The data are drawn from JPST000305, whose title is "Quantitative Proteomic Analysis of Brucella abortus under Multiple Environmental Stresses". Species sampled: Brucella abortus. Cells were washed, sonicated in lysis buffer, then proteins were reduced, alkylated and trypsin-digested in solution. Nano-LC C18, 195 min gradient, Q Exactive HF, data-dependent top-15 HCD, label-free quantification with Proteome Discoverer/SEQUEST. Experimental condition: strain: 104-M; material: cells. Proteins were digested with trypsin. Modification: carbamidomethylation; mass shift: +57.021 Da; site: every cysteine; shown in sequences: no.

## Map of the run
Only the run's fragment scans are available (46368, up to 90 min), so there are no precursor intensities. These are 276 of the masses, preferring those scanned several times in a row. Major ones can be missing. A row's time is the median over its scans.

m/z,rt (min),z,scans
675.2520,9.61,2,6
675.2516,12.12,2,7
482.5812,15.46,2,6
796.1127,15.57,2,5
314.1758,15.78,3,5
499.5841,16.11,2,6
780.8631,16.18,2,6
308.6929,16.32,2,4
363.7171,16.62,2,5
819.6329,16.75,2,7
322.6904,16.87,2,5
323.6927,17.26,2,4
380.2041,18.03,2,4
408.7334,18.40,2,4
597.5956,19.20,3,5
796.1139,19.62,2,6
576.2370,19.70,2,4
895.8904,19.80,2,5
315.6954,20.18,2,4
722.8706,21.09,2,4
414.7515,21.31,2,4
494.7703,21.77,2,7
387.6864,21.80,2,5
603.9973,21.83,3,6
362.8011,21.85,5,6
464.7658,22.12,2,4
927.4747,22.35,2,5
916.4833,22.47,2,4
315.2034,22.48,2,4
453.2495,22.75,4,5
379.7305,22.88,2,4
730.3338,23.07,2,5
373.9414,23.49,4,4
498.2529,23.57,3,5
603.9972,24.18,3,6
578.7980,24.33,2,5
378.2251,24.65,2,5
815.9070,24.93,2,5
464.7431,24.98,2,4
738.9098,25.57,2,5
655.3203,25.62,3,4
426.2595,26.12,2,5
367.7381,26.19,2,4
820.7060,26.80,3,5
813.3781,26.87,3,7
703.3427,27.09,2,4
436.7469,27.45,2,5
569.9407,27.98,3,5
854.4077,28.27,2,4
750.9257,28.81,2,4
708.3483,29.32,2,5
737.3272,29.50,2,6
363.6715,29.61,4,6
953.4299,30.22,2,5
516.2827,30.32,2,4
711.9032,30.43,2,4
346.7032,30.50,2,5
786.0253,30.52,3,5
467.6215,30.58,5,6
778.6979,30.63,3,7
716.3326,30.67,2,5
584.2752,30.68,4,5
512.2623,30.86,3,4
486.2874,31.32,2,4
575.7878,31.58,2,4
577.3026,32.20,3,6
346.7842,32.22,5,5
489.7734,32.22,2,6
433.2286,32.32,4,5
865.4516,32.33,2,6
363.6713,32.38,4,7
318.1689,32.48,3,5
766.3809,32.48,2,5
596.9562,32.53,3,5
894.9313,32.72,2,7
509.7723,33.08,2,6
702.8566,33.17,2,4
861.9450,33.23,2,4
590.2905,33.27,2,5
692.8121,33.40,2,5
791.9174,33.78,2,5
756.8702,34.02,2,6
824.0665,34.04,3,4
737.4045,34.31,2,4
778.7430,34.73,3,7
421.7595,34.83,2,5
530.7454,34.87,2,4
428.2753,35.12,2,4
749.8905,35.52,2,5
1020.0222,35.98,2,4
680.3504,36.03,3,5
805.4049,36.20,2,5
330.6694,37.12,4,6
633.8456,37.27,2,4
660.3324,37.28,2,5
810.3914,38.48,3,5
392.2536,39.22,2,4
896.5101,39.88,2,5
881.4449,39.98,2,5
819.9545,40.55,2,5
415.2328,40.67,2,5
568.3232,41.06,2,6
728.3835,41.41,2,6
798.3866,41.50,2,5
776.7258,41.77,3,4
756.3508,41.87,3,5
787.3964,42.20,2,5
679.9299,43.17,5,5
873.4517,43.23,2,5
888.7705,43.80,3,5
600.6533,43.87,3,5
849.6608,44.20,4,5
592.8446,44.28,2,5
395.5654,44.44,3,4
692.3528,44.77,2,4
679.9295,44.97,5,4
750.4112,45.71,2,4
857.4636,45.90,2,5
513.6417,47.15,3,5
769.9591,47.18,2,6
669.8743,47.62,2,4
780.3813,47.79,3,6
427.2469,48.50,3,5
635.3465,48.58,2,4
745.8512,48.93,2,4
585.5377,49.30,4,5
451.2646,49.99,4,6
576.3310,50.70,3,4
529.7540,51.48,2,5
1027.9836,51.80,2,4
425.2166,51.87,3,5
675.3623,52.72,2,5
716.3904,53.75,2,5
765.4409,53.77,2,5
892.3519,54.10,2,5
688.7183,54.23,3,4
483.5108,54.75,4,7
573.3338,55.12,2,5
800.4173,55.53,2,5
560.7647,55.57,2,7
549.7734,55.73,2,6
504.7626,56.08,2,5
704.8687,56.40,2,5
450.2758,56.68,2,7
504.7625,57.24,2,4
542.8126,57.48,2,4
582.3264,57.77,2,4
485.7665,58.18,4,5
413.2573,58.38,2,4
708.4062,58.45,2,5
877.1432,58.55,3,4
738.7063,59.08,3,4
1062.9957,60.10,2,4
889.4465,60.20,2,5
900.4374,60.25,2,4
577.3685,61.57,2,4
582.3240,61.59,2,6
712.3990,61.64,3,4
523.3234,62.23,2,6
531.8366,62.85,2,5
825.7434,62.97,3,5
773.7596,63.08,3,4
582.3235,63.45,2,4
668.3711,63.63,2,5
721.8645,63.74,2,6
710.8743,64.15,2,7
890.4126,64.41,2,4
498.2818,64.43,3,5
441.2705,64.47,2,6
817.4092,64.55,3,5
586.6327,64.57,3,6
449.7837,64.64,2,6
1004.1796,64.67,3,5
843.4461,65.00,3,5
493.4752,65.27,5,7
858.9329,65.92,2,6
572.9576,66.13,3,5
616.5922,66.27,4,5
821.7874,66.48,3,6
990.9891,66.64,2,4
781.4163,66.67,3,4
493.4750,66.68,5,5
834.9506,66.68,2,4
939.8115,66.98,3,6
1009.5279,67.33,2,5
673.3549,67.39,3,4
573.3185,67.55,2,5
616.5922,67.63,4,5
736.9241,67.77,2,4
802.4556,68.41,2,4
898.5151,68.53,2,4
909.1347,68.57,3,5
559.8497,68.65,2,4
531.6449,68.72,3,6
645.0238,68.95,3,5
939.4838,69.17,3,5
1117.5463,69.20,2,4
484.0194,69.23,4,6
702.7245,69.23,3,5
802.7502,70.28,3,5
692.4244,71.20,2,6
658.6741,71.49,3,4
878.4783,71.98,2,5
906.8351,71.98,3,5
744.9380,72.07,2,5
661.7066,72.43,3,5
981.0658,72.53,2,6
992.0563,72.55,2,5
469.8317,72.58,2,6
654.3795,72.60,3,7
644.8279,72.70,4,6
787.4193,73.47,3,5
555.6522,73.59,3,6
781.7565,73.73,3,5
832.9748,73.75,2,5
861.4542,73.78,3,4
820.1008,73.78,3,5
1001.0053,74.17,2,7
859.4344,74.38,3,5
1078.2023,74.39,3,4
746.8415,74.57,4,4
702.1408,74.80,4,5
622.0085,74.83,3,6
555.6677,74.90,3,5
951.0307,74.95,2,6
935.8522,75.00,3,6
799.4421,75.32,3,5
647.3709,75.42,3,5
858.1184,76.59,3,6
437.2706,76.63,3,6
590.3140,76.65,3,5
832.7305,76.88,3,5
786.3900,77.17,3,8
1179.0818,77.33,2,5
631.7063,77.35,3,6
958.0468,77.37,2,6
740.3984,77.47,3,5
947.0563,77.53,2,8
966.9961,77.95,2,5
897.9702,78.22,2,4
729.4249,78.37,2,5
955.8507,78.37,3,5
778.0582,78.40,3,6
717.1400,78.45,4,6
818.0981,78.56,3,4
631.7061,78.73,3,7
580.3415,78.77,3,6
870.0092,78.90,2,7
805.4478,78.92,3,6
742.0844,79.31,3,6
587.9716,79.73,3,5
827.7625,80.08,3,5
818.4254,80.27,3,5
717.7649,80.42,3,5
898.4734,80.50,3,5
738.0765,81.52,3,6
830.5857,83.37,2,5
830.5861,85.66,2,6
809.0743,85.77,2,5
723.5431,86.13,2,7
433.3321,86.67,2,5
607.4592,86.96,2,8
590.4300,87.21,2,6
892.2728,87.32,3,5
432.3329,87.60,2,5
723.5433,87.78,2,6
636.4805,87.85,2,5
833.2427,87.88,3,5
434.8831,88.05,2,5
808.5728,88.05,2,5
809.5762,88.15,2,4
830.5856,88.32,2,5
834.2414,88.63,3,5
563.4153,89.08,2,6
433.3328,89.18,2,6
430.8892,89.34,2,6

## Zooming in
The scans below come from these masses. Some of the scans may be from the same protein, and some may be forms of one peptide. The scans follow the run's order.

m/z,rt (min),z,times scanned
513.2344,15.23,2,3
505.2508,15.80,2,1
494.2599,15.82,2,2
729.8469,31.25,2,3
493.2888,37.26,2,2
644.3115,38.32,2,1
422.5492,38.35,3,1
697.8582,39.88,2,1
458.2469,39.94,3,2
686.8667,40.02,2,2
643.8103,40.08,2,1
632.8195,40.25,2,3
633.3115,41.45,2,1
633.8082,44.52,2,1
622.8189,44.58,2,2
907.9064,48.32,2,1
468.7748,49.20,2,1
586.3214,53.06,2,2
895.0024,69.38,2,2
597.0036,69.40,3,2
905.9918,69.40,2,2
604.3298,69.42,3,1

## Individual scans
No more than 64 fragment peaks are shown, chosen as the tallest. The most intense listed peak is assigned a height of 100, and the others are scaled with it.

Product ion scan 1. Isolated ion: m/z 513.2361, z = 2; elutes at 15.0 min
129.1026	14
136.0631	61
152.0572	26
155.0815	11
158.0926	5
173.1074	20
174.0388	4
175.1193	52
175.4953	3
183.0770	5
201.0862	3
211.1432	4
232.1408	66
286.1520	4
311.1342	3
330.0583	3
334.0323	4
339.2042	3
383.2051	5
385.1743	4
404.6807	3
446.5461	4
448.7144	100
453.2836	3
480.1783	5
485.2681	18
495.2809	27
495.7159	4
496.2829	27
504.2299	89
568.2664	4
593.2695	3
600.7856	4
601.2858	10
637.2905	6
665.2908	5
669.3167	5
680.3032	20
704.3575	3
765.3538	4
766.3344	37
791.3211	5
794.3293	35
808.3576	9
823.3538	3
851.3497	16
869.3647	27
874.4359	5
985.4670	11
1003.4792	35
Sequences that fit: {"EAQSLNEGR + a sodium ion in place of a proton (+21.982 Da) (site open)": 0.85}
From: Transcription elongation factor GreA (greA, Q57C09)
Interpreted peaks:
y(1)+ 175.12
y(2)+ 232.14
y(8)+ 874.44
b(6)+ 665.29
b(7)+ 794.33
b(8)+ 851.35
y(1)-NH3+ 158.09
a(6)+ 637.29
a(7)+ 766.33
a(8)+ 823.35
parent-H2O++ 504.23

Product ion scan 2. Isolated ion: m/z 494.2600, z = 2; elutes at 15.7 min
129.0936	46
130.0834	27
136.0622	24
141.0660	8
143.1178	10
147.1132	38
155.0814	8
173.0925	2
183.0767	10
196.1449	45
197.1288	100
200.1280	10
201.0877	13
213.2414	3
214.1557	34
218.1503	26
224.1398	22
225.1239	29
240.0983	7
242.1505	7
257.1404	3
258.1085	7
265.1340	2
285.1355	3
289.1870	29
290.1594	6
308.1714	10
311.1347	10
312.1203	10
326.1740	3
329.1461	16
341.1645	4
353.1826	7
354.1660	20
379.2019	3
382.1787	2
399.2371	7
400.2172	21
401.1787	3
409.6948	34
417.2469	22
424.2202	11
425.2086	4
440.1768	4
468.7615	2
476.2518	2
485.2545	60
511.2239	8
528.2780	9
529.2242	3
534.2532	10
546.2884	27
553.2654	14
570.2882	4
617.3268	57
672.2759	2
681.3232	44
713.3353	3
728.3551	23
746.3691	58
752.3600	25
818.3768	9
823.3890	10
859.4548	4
Sequences that fit: {"QLEAEQAAK": 0.99}
From: Large ribosomal subunit protein bL19 (rplS, Q57AY9)
Interpreted peaks:
y(1)+ 147.11
y(2)+ 218.15
y(3)+ 289.19
y(4)+ 417.25
y(5)+ 546.29
y(6)+ 617.33
y(7)+ 746.37
y(8)+ 859.45
b(2)+ 242.15
y(4)-H2O+ 399.24
y(4)-NH3+ 400.22
y(5)-H2O+ 528.28
y(5)-NH3++ 265.13
y(7)-H2O+ 728.36
b(2)-H2O+ 224.14
b(2)-NH3+ 225.12
b(3)-H2O+ 353.18
b(3)-NH3+ 354.17
b(4)-H2O+ 424.22
b(4)-NH3+ 425.21
b(5)-H2O+ 553.27
b(6)-H2O+ 681.32
b(7)-H2O+ 752.36
b(8)-H2O+ 823.39
a(2)+ 214.16
parent-H2O++ 485.25
EA-CO internal 173.09
EA-H2O internal 183.08
EA internal 201.09
EQ-H2O internal 240.10
EQ internal 258.11
AEQ-H2O internal 311.13
AEQ internal 329.15
Another precursor seems to contribute: AVHFGNSEK (2+, m/z 494.75): b(3)+ 308.17, y(5)+ 534.25, b(7)+ 713.34, y(7)+ 818.38

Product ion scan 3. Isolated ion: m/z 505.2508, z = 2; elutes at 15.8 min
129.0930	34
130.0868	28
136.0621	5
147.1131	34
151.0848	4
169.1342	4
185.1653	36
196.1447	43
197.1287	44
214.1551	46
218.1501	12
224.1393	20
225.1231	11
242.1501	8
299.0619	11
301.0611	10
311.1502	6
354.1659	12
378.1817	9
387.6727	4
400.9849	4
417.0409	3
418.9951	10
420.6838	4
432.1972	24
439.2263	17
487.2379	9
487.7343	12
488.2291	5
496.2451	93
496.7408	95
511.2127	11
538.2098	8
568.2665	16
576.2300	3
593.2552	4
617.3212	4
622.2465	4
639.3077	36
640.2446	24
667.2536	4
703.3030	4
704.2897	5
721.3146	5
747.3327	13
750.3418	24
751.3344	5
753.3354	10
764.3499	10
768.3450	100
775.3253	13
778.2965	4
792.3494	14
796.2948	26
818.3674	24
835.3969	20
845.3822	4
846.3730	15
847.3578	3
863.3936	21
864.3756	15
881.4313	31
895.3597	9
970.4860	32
Relative to scan 2, the neutral mass is about 21.98 Da heavier. Recurring here: that scan's b(2)+, y(1)+ and y(2)+. Shifted by that mass: that scan's y(5)+ to 568.27, y(6)+ to 639.31, y(7)+ to 768.35, y(8)+ to 881.43.
Sequences that fit: {"QLEAEQAAK with a sodium ion in place of a proton (+21.982 Da) (unlocalised)": 0.90}
From: Large ribosomal subunit protein bL19 (rplS, Q57AY9)
Interpreted peaks:
y(1)+ 147.11
y(2)+ 218.15
y(5)+ 568.27
y(6)+ 639.31
y(7)+ 768.35
y(8)+ 881.43
b(2)+ 242.15
b(5)+ 593.26
b(6)+ 721.31
b(7)+ 792.35
b(8)+ 863.39
y(1)-NH3+ 130.09
y(6)-H2O++ 311.15
y(7)-H2O+ 750.34
b(2)-H2O+ 224.14
b(2)-NH3+ 225.12
b(3)-NH3+ 354.17
b(5)-NH3+ 576.23
b(6)-H2O+ 703.30
b(6)-NH3+ 704.29
b(7)-NH3+ 775.33
b(8)-H2O+ 845.38
a(2)+ 214.16
a(7)+ 764.35
a(8)+ 835.40
parent-H2O++ 496.25
parent-NH3++ 496.74

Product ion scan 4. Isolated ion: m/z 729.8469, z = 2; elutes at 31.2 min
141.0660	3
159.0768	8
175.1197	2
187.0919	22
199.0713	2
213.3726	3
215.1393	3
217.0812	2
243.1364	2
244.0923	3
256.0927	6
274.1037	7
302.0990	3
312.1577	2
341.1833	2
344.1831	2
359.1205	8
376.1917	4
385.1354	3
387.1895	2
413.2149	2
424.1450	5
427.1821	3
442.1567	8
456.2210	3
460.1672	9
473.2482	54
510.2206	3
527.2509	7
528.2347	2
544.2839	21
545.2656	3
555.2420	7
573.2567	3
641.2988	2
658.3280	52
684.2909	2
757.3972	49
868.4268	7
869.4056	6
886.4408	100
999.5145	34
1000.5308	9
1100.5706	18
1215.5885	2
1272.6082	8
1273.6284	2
Sequences that fit: {"GEGDTIEVNAPGGSR": 0.99}
From: Transcription elongation factor GreA (greA, Q57C09)
Interpreted peaks:
y(1)+ 175.12
y(4)+ 376.19
y(5)+ 473.25
y(6)+ 544.28
y(7)+ 658.33
y(8)+ 757.40
y(9)+ 886.44
y(10)+ 999.51
y(11)+ 1100.57
y(12)+ 1215.59
y(13)+ 1272.61
b(3)+ 244.09
b(4)+ 359.12
b(5)+ 460.17
b(6)+ 573.26
y(5)-NH3+ 456.22
y(6)-NH3+ 527.25
y(7)-NH3+ 641.30
y(9)-H2O+ 868.43
y(9)-NH3+ 869.41
b(5)-H2O+ 442.16
b(6)-H2O+ 555.24
b(7)-H2O+ 684.29
a(2)+ 159.08
DT-H2O internal 199.07
TI internal 215.14
DT internal 217.08
IE internal 243.14
GDT-H2O internal 256.09
GDT internal 274.10
EGD internal 302.10
TIE internal 344.18
GDTI internal 387.19

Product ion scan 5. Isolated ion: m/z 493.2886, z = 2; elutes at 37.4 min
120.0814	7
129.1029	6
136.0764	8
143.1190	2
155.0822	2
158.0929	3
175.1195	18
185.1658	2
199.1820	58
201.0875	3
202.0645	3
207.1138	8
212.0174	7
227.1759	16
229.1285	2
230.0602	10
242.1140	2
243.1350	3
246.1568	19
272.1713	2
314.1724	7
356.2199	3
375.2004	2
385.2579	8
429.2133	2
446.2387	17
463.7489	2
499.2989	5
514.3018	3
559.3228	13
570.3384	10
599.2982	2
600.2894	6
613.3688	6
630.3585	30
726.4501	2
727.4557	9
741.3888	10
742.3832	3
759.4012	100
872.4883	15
Sequences that fit: {"IIEAIAEAR": 0.99}
From: Transcription elongation factor GreA (greA, Q57C09)
Interpreted peaks:
y(1)+ 175.12
y(2)+ 246.16
y(3)+ 375.20
y(4)+ 446.24
y(5)+ 559.32
y(6)+ 630.36
y(7)+ 759.40
y(8)+ 872.49
b(2)+ 227.18
b(3)+ 356.22
y(1)-NH3+ 158.09
y(2)-NH3+ 229.13
y(4)-NH3+ 429.21
y(7)-H2O+ 741.39
y(7)-NH3+ 742.38
a(2)+ 199.18
EA internal 201.09
IE internal 243.14
IEA internal 314.17

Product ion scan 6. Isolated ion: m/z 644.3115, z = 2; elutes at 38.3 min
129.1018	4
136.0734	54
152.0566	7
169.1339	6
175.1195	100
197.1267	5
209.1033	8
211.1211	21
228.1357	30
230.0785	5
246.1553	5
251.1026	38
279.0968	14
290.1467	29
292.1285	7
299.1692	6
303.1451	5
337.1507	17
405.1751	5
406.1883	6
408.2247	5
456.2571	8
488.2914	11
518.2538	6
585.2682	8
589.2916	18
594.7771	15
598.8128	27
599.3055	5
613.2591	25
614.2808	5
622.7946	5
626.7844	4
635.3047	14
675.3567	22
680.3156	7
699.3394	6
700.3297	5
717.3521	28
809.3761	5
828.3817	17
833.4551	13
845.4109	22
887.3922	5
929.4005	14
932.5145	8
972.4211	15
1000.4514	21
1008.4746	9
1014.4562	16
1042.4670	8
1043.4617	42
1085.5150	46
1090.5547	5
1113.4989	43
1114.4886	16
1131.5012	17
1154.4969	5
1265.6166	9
Sequences that fit: {"VQAYEGVCIAR + a sodium ion in place of a proton (+21.982 Da) (site open)": 0.90}
From: Large ribosomal subunit protein bL19 (rplS, Q57AY9)
Interpreted peaks:
y(1)+ 175.12
y(2)+ 246.16
y(6)+ 675.36
y(10)++ 594.78
b(2)+ 228.14
b(3)+ 299.17
b(5)+ 613.26
b(9)+ 1042.47
b(10)+ 1113.50
y(7)-NH3++ 405.18
y(8)-NH3+ 972.42
y(9)-NH3+ 1043.46
a(5)+ 585.27
parent-H2O++ 635.30
Y immonium 136.07

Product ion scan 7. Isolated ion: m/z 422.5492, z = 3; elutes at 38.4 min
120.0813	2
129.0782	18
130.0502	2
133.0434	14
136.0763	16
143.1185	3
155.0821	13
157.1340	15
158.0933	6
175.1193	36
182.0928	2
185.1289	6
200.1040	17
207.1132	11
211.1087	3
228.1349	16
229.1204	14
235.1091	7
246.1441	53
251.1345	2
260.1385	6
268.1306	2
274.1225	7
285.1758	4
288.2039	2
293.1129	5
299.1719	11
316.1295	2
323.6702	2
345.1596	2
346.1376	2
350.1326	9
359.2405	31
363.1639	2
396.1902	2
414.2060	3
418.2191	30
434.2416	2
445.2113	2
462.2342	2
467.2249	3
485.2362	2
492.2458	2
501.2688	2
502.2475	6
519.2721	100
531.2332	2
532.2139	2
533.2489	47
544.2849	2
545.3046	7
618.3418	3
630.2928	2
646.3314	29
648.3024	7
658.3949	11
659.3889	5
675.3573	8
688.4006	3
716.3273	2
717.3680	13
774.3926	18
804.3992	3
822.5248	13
Compared with scan 6, this peptide measures about 21.98 Da lighter. Recurring here: that scan's b(2)+, b(3)+, y(1)+ and y(6)+.
Sequences that fit: {"VQAYEGVCIAR": 0.98}
From: Large ribosomal subunit protein bL19 (rplS, Q57AY9)
Interpreted peaks:
y(1)+ 175.12
y(3)+ 359.24
y(4)+ 519.27
y(4)++ 260.14
y(5)+ 618.34
y(6)+ 675.36
y(7)+ 804.40
b(2)+ 228.13
b(3)+ 299.17
b(4)+ 462.23
b(6)+ 648.30
y(1)-NH3+ 158.09
y(4)-NH3+ 502.25
b(2)-NH3+ 211.11
b(4)-NH3+ 445.21
b(6)-H2O+ 630.29
a(4)+ 434.24
CIA internal 345.16
YEG internal 350.13
QAY internal 363.16
C(cam) immonium 133.04
Y immonium 136.08
Another precursor seems to contribute: AGALDGWR (2+, m/z 423.22): b(3)+ 200.10, y(3)+ 418.22, b(6)+ 485.24, y(4)+ 533.25, y(5)+ 646.33, y(6)+ 717.37, y(7)+ 774.39

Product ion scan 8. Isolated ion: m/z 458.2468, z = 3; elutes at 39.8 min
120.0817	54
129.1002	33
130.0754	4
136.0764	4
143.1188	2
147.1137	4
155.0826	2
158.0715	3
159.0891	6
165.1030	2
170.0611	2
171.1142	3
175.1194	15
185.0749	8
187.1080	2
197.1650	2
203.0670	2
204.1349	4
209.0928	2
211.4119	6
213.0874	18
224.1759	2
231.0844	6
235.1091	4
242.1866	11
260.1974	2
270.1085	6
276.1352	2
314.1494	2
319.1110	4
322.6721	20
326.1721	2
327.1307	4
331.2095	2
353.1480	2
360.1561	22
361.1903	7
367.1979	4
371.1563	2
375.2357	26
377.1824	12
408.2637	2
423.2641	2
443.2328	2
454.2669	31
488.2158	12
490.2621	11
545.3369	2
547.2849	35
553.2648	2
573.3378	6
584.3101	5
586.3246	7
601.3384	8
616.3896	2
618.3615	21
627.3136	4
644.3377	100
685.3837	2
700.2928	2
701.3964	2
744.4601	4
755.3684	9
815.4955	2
Sequences that fit: {"KLPDFQPGDTVR": 0.99}
From: Large ribosomal subunit protein bL19 (rplS, Q57AY9)
Interpreted peaks:
y(1)+ 175.12
y(3)+ 375.24
y(4)+ 490.26
y(5)+ 547.28
y(6)+ 644.34
y(6)++ 322.67
b(2)+ 242.19
b(4)+ 454.27
b(5)+ 601.34
y(6)-NH3+ 627.31
y(7)-NH3+ 755.37
b(2)-H2O+ 224.18
b(5)-NH3+ 584.31
a(5)+ 573.34
PG internal 155.08
PD internal 213.09
PGD internal 270.11
FQ internal 276.14
LPD internal 326.17
PDF internal 360.16
PGDT internal 371.16
PDFQ internal 488.22
F immonium 120.08

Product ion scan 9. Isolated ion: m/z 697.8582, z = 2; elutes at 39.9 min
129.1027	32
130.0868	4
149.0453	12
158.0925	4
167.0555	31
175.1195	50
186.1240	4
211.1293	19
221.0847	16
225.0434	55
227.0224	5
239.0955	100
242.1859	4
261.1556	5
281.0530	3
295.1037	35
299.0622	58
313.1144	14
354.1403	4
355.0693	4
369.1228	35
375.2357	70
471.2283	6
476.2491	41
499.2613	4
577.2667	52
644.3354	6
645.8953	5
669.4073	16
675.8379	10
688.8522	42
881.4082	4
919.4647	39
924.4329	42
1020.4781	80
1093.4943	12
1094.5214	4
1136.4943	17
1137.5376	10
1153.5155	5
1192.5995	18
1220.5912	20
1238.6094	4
Sequences that fit: {"KLPDFQPGDTVR, carrying a sodium ion in place of a proton (+21.982 Da) at an undetermined site": 0.40}
From: Large ribosomal subunit protein bL19 (rplS, Q57AY9), if the peptide is right
Interpreted peaks:
y(1)+ 175.12
y(3)+ 375.24
y(6)+ 644.34
y(8)+ 919.46
y(10)+ 1153.52
y(10)++ 577.27
b(2)+ 242.19
b(4)+ 476.25
b(9)+ 1020.48
b(11)+ 1220.59
y(1)-NH3+ 158.09
y(10)-NH3+ 1136.49
a(11)+ 1192.60
parent-H2O++ 688.85

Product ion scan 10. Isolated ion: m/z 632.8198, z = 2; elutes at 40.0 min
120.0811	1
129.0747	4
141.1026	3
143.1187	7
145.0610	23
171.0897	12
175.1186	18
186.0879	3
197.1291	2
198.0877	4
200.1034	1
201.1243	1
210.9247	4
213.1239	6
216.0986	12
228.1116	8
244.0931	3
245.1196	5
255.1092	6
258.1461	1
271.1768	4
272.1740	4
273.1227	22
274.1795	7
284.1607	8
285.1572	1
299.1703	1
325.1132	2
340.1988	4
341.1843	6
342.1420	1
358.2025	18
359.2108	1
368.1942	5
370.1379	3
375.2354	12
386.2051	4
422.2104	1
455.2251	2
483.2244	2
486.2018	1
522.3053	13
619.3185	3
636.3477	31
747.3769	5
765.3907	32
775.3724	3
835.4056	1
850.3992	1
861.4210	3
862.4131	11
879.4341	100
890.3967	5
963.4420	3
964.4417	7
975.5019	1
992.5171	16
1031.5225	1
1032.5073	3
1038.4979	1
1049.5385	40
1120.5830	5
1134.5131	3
Sequences that fit: {"SGAGLNENFTVR": 0.99}
From: Large ribosomal subunit protein bL19 (rplS, Q57AY9)
Interpreted peaks:
y(1)+ 175.12
y(3)+ 375.24
y(4)+ 522.31
y(5)+ 636.35
y(6)+ 765.39
y(7)+ 879.43
y(8)+ 992.52
y(9)+ 1049.54
y(10)+ 1120.58
b(2)+ 145.06
b(3)+ 216.10
b(4)+ 273.12
b(5)+ 386.21
b(9)+ 890.40
y(5)-NH3+ 619.32
y(6)-H2O+ 747.38
y(7)-H2O+ 861.42
y(7)-NH3+ 862.41
y(9)-H2O+ 1031.52
y(9)-NH3+ 1032.51
b(3)-H2O+ 198.09
b(4)-H2O+ 255.11
b(5)-H2O+ 368.19
b(6)-NH3+ 483.22
GAG internal 186.09
TV internal 201.12
NE internal 244.09
GLN internal 285.16
GAGL internal 299.17
F immonium 120.08

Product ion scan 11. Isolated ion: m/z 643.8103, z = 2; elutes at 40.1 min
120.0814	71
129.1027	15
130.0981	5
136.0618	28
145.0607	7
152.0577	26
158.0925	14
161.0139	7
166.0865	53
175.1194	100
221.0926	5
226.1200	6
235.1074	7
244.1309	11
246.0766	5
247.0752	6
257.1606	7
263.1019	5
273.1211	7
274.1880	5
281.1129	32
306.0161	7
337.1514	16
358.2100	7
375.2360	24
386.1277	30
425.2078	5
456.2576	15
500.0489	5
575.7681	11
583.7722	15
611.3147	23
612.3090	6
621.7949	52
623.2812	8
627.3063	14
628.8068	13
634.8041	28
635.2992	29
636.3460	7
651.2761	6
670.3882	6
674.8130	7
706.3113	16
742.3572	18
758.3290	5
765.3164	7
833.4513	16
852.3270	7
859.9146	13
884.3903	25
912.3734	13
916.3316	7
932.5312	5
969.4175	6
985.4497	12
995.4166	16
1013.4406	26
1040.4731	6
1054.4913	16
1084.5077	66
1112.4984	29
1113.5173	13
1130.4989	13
Against scan 10, this peptide measures about 21.98 Da heavier. Recurring here: that scan's b(2)+, b(4)+, y(1)+, y(3)+ and y(5)+. Moved by the same mass: scan 10's b(9)+ to 912.37.
Sequences that fit: {"SGAGLNENFTVR, carrying a sodium ion in place of a proton (+21.982 Da) at an undetermined site": 0.90}
From: Large ribosomal subunit protein bL19 (rplS, Q57AY9)
Interpreted peaks:
y(1)+ 175.12
y(2)+ 274.19
y(3)+ 375.24
y(5)+ 636.35
b(2)+ 145.06
b(4)+ 273.12
b(7)+ 651.28
b(8)+ 765.32
b(9)+ 912.37
b(10)+ 1013.44
b(11)+ 1112.50
y(1)-NH3+ 158.09
y(2)-NH3+ 257.16
y(3)-NH3+ 358.21
y(7)-NH3+ 884.39
y(9)-NH3+ 1054.49
b(10)-H2O+ 995.42
a(7)+ 623.28
a(11)+ 1084.51
parent-H2O++ 634.80
parent-NH3++ 635.30
F immonium 120.08

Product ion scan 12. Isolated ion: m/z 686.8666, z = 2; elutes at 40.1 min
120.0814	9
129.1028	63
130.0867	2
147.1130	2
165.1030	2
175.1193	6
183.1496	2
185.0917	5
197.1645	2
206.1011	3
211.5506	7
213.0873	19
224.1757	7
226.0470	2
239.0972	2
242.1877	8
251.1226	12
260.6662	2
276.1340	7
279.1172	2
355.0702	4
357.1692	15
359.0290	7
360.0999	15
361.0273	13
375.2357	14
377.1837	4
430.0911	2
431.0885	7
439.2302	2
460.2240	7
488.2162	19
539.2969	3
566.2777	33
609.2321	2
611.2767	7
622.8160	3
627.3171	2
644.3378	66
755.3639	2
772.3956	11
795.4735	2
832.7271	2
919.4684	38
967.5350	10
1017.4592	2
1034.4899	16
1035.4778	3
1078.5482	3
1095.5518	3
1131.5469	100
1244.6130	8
The same neutral mass as scan 8, at another charge and at about the same time. The peaks in common include scan 8's b(2)+, y(1)+, y(3)+ and y(6)+.
Sequences that fit: {"KLPDFQPGDTVR": 0.99}
From: Large ribosomal subunit protein bL19 (rplS, Q57AY9)
Interpreted peaks:
y(1)+ 175.12
y(3)+ 375.24
y(6)+ 644.34
y(7)+ 772.40
y(8)+ 919.47
y(9)+ 1034.49
y(10)+ 1131.55
y(10)++ 566.28
y(11)+ 1244.61
y(11)++ 622.82
b(2)+ 242.19
y(6)-NH3+ 627.32
y(7)-NH3+ 755.36
y(9)-NH3+ 1017.46
b(2)-H2O+ 224.18
PD-CO internal 185.09
PD internal 213.09
FQ internal 276.13
PDFQ internal 488.22
F immonium 120.08

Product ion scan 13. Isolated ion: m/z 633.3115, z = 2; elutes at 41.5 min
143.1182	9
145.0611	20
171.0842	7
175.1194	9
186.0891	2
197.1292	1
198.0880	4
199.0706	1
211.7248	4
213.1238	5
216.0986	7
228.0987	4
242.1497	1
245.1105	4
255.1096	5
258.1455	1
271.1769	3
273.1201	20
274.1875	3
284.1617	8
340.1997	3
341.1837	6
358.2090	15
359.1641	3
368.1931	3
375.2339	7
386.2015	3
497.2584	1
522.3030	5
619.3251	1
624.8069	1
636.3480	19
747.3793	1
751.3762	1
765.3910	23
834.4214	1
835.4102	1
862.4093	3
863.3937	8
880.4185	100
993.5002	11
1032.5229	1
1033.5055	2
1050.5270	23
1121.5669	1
Against scan 10, the neutral mass is about 0.98 Da heavier. Recurring here: scan 10's b(3)+, b(4)+, b(5)+, y(1)+, y(3)+, y(4)+, y(5)+ and y(6)+. Shifted by that mass: that scan's y(7)+ to 880.42, y(8)+ to 993.50, y(9)+ to 1050.53, y(10)+ to 1121.57.
Sequences that fit: {"SGAGLN(+0.98)ENFTVR": 0.99}
From: Large ribosomal subunit protein bL19 (rplS, Q57AY9)
Interpreted peaks:
y(1)+ 175.12
y(2)+ 274.19
y(3)+ 375.23
y(4)+ 522.30
y(5)+ 636.35
y(6)+ 765.39
y(7)+ 880.42
y(8)+ 993.50
y(8)++ 497.26
y(9)+ 1050.53
y(10)+ 1121.57
b(2)+ 145.06
b(3)+ 216.10
b(4)+ 273.12
b(5)+ 386.20
y(3)-NH3+ 358.21
y(5)-NH3+ 619.33
y(6)-H2O+ 747.38
y(7)-H2O+ 862.41
y(7)-NH3+ 863.39
y(9)-H2O+ 1032.52
y(9)-NH3+ 1033.51
b(3)-H2O+ 198.09
b(4)-H2O+ 255.11
b(5)-H2O+ 368.19
parent-NH3++ 624.81
GAG internal 186.09
AGL internal 242.15

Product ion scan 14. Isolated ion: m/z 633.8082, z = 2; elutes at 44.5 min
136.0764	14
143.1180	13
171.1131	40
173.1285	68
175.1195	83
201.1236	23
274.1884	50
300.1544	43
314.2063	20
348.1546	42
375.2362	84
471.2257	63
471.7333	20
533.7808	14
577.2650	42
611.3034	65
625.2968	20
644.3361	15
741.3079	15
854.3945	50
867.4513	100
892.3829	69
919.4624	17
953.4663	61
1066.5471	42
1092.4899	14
Compared with scan 8, the neutral mass is about 106.12 Da lighter. Recurring here: scan 8's y(1)+, y(3)+ and y(6)+. Moved by the same mass: scan 8's b(4)+ to 348.15 (b(3)+ here).
Sequences that fit: {"LPDFQPGDTVR plus a sodium ion in place of a proton (+21.982 Da), site not determined": 0.90}
From: Large ribosomal subunit protein bL19 (rplS, Q57AY9)
Interpreted peaks:
y(1)+ 175.12
y(2)+ 274.19
y(3)+ 375.24
y(6)+ 644.34
y(8)+ 919.46
y(10)++ 577.27
b(3)+ 348.15
b(8)+ 892.38
b(10)+ 1092.49
parent-NH3++ 625.30
TV-CO internal 173.13
TV internal 201.12

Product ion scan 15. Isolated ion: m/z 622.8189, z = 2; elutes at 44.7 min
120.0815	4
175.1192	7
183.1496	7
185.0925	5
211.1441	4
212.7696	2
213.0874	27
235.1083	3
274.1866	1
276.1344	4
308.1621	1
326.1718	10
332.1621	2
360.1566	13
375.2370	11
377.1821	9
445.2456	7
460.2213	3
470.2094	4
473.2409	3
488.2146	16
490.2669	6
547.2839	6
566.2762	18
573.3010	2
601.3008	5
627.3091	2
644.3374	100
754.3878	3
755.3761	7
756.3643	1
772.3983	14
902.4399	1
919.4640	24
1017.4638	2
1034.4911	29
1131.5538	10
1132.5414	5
Relative to scan 14, this peptide measures about 21.98 Da lighter. The peaks in common include that scan's y(1)+, y(2)+, y(3)+, y(6)+ and y(8)+. Moved by the same mass, divided by the ion's charge: scan 14's b(3)+ to 326.17, y(10)++ to 566.28.
Sequences that fit: {"LPDFQPGDTVR": 0.99}
From: Large ribosomal subunit protein bL19 (rplS, Q57AY9)
Interpreted peaks:
y(1)+ 175.12
y(2)+ 274.19
y(3)+ 375.24
y(4)+ 490.27
y(5)+ 547.28
y(6)+ 644.34
y(7)+ 772.40
y(8)+ 919.46
y(9)+ 1034.49
y(10)+ 1131.55
y(10)++ 566.28
b(2)+ 211.14
b(3)+ 326.17
b(4)+ 473.24
b(5)+ 601.30
b(7)+ 755.38
y(6)-NH3+ 627.31
y(7)-H2O+ 754.39
y(8)-NH3+ 902.44
y(9)-NH3+ 1017.46
b(3)-H2O+ 308.16
a(2)+ 183.15
a(4)+ 445.25
a(5)+ 573.30
PD-CO internal 185.09
PD internal 213.09
FQ internal 276.13
PDF internal 360.16
PDFQ internal 488.21
F immonium 120.08

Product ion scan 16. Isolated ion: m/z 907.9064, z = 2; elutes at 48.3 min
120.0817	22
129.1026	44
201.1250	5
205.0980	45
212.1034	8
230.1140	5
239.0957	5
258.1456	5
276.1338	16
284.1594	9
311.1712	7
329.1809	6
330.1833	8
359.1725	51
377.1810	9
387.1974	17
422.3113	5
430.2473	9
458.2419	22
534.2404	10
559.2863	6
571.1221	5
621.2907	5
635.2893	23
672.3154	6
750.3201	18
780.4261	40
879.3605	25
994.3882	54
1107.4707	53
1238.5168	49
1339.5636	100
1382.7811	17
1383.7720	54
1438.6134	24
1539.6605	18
Sequences that fit: {"FGATVTMIDEDTEEEK": 0.99}
From: Transcription elongation factor GreA (greA, Q57C09)
Interpreted peaks:
y(4)+ 534.24
y(5)+ 635.29
y(6)+ 750.32
y(7)+ 879.36
y(8)+ 994.39
y(9)+ 1107.47
y(10)+ 1238.52
y(11)+ 1339.56
y(12)+ 1438.61
b(2)+ 205.10
b(3)+ 276.13
b(4)+ 377.18
b(14)+ 1539.66
y(1)-H2O+ 129.10
y(2)-H2O+ 258.15
b(4)-H2O+ 359.17
b(5)-H2O+ 458.24
b(6)-H2O+ 559.29
TV internal 201.13
GAT-H2O internal 212.10
GAT internal 230.11
GATV internal 329.18
F immonium 120.08

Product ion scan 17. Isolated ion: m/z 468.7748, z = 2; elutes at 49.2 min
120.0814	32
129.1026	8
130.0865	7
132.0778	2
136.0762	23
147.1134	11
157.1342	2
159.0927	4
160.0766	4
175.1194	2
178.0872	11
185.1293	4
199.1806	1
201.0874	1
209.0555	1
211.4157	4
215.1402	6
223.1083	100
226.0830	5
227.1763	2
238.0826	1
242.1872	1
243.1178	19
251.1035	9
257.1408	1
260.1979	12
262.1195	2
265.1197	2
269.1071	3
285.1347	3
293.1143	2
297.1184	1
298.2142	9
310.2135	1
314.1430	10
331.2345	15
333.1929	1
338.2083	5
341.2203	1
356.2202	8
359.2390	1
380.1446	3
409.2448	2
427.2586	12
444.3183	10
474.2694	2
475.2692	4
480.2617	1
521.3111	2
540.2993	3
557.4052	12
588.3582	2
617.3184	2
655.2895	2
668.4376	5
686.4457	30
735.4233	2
Sequences that fit: {"SYEIIALK": 0.99}
From: Transcription elongation factor GreA (greA, Q57C09)
Interpreted peaks:
y(1)+ 147.11
y(2)+ 260.20
y(3)+ 331.23
y(4)+ 444.32
y(5)+ 557.41
y(6)+ 686.45
b(2)+ 251.10
b(3)+ 380.14
y(1)-H2O+ 129.10
y(1)-NH3+ 130.09
y(2)-H2O+ 242.19
y(6)-H2O+ 668.44
a(2)+ 223.11
IA-CO internal 157.13
IA internal 185.13
II-CO internal 199.18
II internal 227.18
YE-CO internal 265.12
YE internal 293.11
IIA internal 298.21
EII-H2O internal 338.21
EII internal 356.22
EIIA internal 427.26
Y immonium 136.08

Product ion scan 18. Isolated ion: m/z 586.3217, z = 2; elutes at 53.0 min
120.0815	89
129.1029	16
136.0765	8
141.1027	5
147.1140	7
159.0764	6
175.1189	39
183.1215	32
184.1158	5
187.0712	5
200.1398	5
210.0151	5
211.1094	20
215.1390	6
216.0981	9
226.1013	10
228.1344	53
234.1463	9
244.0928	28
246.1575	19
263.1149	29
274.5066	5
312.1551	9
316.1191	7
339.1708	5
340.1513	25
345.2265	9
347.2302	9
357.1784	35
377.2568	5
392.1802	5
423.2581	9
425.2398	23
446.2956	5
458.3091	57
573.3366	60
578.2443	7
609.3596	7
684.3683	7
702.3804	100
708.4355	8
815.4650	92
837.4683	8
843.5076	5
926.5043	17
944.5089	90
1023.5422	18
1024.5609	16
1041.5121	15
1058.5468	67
Sequences that fit: {"INELEDLVAR": 0.99}
From: Transcription elongation factor GreA (greA, Q57C09)
Interpreted peaks:
y(1)+ 175.12
y(2)+ 246.16
y(3)+ 345.23
y(4)+ 458.31
y(5)+ 573.34
y(6)+ 702.38
y(7)+ 815.47
y(8)+ 944.51
y(9)+ 1058.55
b(2)+ 228.13
b(3)+ 357.18
y(6)-H2O+ 684.37
y(8)-H2O+ 926.50
y(9)-NH3+ 1041.51
b(2)-NH3+ 211.11
b(3)-H2O+ 339.17
b(3)-NH3+ 340.15
a(2)+ 200.14
NE-CO internal 216.10
NE internal 244.09

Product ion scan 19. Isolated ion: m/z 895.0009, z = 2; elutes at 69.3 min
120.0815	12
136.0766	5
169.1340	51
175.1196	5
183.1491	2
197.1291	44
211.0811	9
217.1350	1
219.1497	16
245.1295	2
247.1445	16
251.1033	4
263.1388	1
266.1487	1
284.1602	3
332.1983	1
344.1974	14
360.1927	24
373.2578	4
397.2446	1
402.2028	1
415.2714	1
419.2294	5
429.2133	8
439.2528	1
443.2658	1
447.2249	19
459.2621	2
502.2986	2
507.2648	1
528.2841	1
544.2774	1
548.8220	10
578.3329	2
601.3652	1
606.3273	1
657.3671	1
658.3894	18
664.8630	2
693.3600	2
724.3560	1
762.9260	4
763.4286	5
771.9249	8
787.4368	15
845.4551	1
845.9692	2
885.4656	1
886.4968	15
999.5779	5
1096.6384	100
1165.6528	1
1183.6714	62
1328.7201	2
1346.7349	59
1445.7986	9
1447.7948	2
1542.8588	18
Sequences that fit: {"VFPVYSPIVEGVEVVR": 0.99}
From: Large ribosomal subunit protein bL19 (rplS, Q57AY9)
Interpreted peaks:
y(1)+ 175.12
y(3)+ 373.26
y(4)+ 502.30
y(5)+ 601.37
y(6)+ 658.39
y(7)+ 787.44
y(8)+ 886.50
y(9)+ 999.58
y(10)+ 1096.64
y(10)++ 548.82
y(11)+ 1183.67
y(12)+ 1346.73
y(13)+ 1445.80
y(14)+ 1542.86
y(14)++ 771.92
y(15)++ 845.46
b(2)+ 247.14
b(3)+ 344.20
b(4)+ 443.27
b(5)+ 606.33
b(6)+ 693.36
y(11)-H2O+ 1165.65
y(12)-H2O+ 1328.72
y(12)-H2O++ 664.86
y(14)-H2O++ 762.93
a(2)+ 219.15
a(4)+ 415.27
a(5)+ 578.33
PV-CO internal 169.13
PV internal 197.13
FP-CO internal 217.14
FP internal 245.13
YS internal 251.10
VY internal 263.14
PVY internal 360.19
SPIV internal 397.24
PIVE internal 439.25
PVYS internal 447.22
PVYSP internal 544.28
F immonium 120.08
Y immonium 136.08
y(14)-H2O++ 13C 763.43

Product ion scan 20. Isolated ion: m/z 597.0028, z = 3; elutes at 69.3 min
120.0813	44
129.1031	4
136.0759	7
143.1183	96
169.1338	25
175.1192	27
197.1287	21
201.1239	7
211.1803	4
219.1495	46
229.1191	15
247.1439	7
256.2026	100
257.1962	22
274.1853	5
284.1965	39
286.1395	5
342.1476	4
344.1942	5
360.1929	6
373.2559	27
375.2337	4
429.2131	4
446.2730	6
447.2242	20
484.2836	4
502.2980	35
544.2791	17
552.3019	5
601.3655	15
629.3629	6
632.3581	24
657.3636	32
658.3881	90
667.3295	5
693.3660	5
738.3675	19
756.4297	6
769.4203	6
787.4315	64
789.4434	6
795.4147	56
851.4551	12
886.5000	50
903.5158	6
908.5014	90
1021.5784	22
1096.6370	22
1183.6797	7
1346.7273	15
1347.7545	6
The same neutral mass as scan 19, at another charge and at about the same time. The peaks in common include scan 19's y(3)+, y(4)+, y(5)+, y(6)+, y(7)+, y(8)+, y(10)+ and y(12)+.
Sequences that fit: {"VFPVYSPIVEGVEVVR": 0.99}
From: Large ribosomal subunit protein bL19 (rplS, Q57AY9)
Interpreted peaks:
y(1)+ 175.12
y(2)+ 274.19
y(3)+ 373.26
y(4)+ 502.30
y(5)+ 601.37
y(6)+ 658.39
y(7)+ 787.43
y(8)+ 886.50
y(10)+ 1096.64
y(12)+ 1346.73
b(2)+ 247.14
b(3)+ 344.19
b(6)+ 693.37
y(4)-H2O+ 484.28
y(7)-H2O+ 769.42
a(2)+ 219.15
PV-CO internal 169.13
PV internal 197.13
VE-CO internal 201.12
VE internal 229.12
VEG internal 286.14
PVY internal 360.19
PVYS internal 447.22
PVYSP internal 544.28
PVYSPI internal 657.36
F immonium 120.08
Y immonium 136.08

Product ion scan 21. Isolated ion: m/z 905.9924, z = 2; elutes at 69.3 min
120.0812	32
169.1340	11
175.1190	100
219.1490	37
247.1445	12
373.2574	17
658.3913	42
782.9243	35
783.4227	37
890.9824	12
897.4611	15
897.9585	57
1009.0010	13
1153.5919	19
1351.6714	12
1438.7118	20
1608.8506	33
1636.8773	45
Sequences that fit: {"VFPVYSPIVEGVEVVR + a sodium ion in place of a proton (+21.982 Da) (site open)": 0.40}
From: Large ribosomal subunit protein bL19 (rplS, Q57AY9), if the peptide is right
Interpreted peaks:
y(1)+ 175.12
y(3)+ 373.26
y(6)+ 658.39
y(14)++ 782.92
b(2)+ 247.14
b(10)+ 1153.59
b(13)+ 1438.71
b(15)+ 1636.88
a(2)+ 219.15
F immonium 120.08
y(14)++ 13C 783.42

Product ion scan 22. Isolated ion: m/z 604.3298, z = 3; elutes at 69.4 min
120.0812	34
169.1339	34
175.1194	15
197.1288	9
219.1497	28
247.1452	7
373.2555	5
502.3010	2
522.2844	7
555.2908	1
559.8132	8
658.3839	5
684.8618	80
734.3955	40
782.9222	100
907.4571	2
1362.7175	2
Against scan 19, this peptide measures about 21.98 Da heavier. Shared peaks include that scan's b(2)+, y(1)+, y(3)+, y(4)+ and y(6)+. Moved by the same mass, divided by the ion's charge: scan 19's y(10)++ to 559.81, y(14)++ to 782.92.
Sequences that fit: {"VFPVYSPIVEGVEVVR with a sodium ion in place of a proton (+21.982 Da) (unlocalised)": 0.90}
From: Large ribosomal subunit protein bL19 (rplS, Q57AY9)
Interpreted peaks:
y(1)+ 175.12
y(3)+ 373.26
y(4)+ 502.30
y(6)+ 658.38
y(10)++ 559.81
y(12)++ 684.86
y(13)++ 734.40
y(14)++ 782.92
y(14)+++ 522.28
b(2)+ 247.15
a(2)+ 219.15
PV-CO internal 169.13
PV internal 197.13
F immonium 120.08

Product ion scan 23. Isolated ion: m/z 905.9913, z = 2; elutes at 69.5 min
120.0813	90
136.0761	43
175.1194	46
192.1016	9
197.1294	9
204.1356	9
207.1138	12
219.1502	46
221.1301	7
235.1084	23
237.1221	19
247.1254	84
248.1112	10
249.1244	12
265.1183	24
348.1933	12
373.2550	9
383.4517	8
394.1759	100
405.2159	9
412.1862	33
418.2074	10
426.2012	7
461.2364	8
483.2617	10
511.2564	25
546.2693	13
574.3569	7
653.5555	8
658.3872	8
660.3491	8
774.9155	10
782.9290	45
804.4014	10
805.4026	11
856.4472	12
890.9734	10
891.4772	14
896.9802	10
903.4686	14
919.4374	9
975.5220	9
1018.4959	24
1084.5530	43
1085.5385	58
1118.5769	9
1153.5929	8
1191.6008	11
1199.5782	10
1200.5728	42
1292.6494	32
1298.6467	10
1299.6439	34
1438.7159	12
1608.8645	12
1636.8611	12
Sequences that fit: unassigned

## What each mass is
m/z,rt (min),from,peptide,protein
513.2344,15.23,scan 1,"EAQSLNEGR plus a sodium ion in place of a proton (+21.982 Da), site not determined",greA
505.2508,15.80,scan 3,"QLEAEQAAK, carrying a sodium ion in place of a proton (+21.982 Da) at an undetermined site",rplS
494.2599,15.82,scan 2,QLEAEQAAK,rplS
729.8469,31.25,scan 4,GEGDTIEVNAPGGSR,greA
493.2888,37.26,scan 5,IIEAIAEAR,greA
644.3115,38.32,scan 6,"VQAYEGVCIAR, carrying a sodium ion in place of a proton (+21.982 Da) at an undetermined site",rplS
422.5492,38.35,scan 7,VQAYEGVCIAR,rplS
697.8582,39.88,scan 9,KLPDFQPGDTVR + a sodium ion in place of a proton (+21.982 Da) (site open) (only a guess),"rplS, if the peptide is right"
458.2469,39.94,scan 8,KLPDFQPGDTVR,rplS
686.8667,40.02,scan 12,KLPDFQPGDTVR,rplS
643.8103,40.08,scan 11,SGAGLNENFTVR with a sodium ion in place of a proton (+21.982 Da) (unlocalised),rplS
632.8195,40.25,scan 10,SGAGLNENFTVR,rplS
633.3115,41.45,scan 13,SGAGLN(+0.98)ENFTVR,rplS
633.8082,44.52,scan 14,LPDFQPGDTVR + a sodium ion in place of a proton (+21.982 Da) (site open),rplS
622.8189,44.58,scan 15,LPDFQPGDTVR,rplS
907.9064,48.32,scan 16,FGATVTMIDEDTEEEK,greA
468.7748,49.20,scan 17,SYEIIALK,greA
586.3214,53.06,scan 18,INELEDLVAR,greA
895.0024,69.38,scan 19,VFPVYSPIVEGVEVVR,rplS
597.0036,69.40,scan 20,VFPVYSPIVEGVEVVR,rplS
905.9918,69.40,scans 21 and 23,VFPVYSPIVEGVEVVR + a sodium ion in place of a proton (+21.982 Da) (site open) (only a guess),"rplS, if the peptide is right"
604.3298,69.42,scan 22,VFPVYSPIVEGVEVVR with a sodium ion in place of a proton (+21.982 Da); the site is not settled,rplS

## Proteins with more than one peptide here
- Scans 1, 4, 5, 16, 17 and 18: 6 peptides of Transcription elongation factor GreA (greA, Q57C09). These scans cover residues 29-37, 53-71, 87-102 and 133-155 of its 157 residues.
- Scans 2, 3, 6, 7, 8, 10, 11, 12, 13, 14, 15, 19, 20 and 22: 6 peptides of Large ribosomal subunit protein bL19 (rplS, Q57AY9). These scans cover residues 7-15, 21-32, 45-67 and 78-93 of its 145 residues. Scans 9 and 21 may belong here too.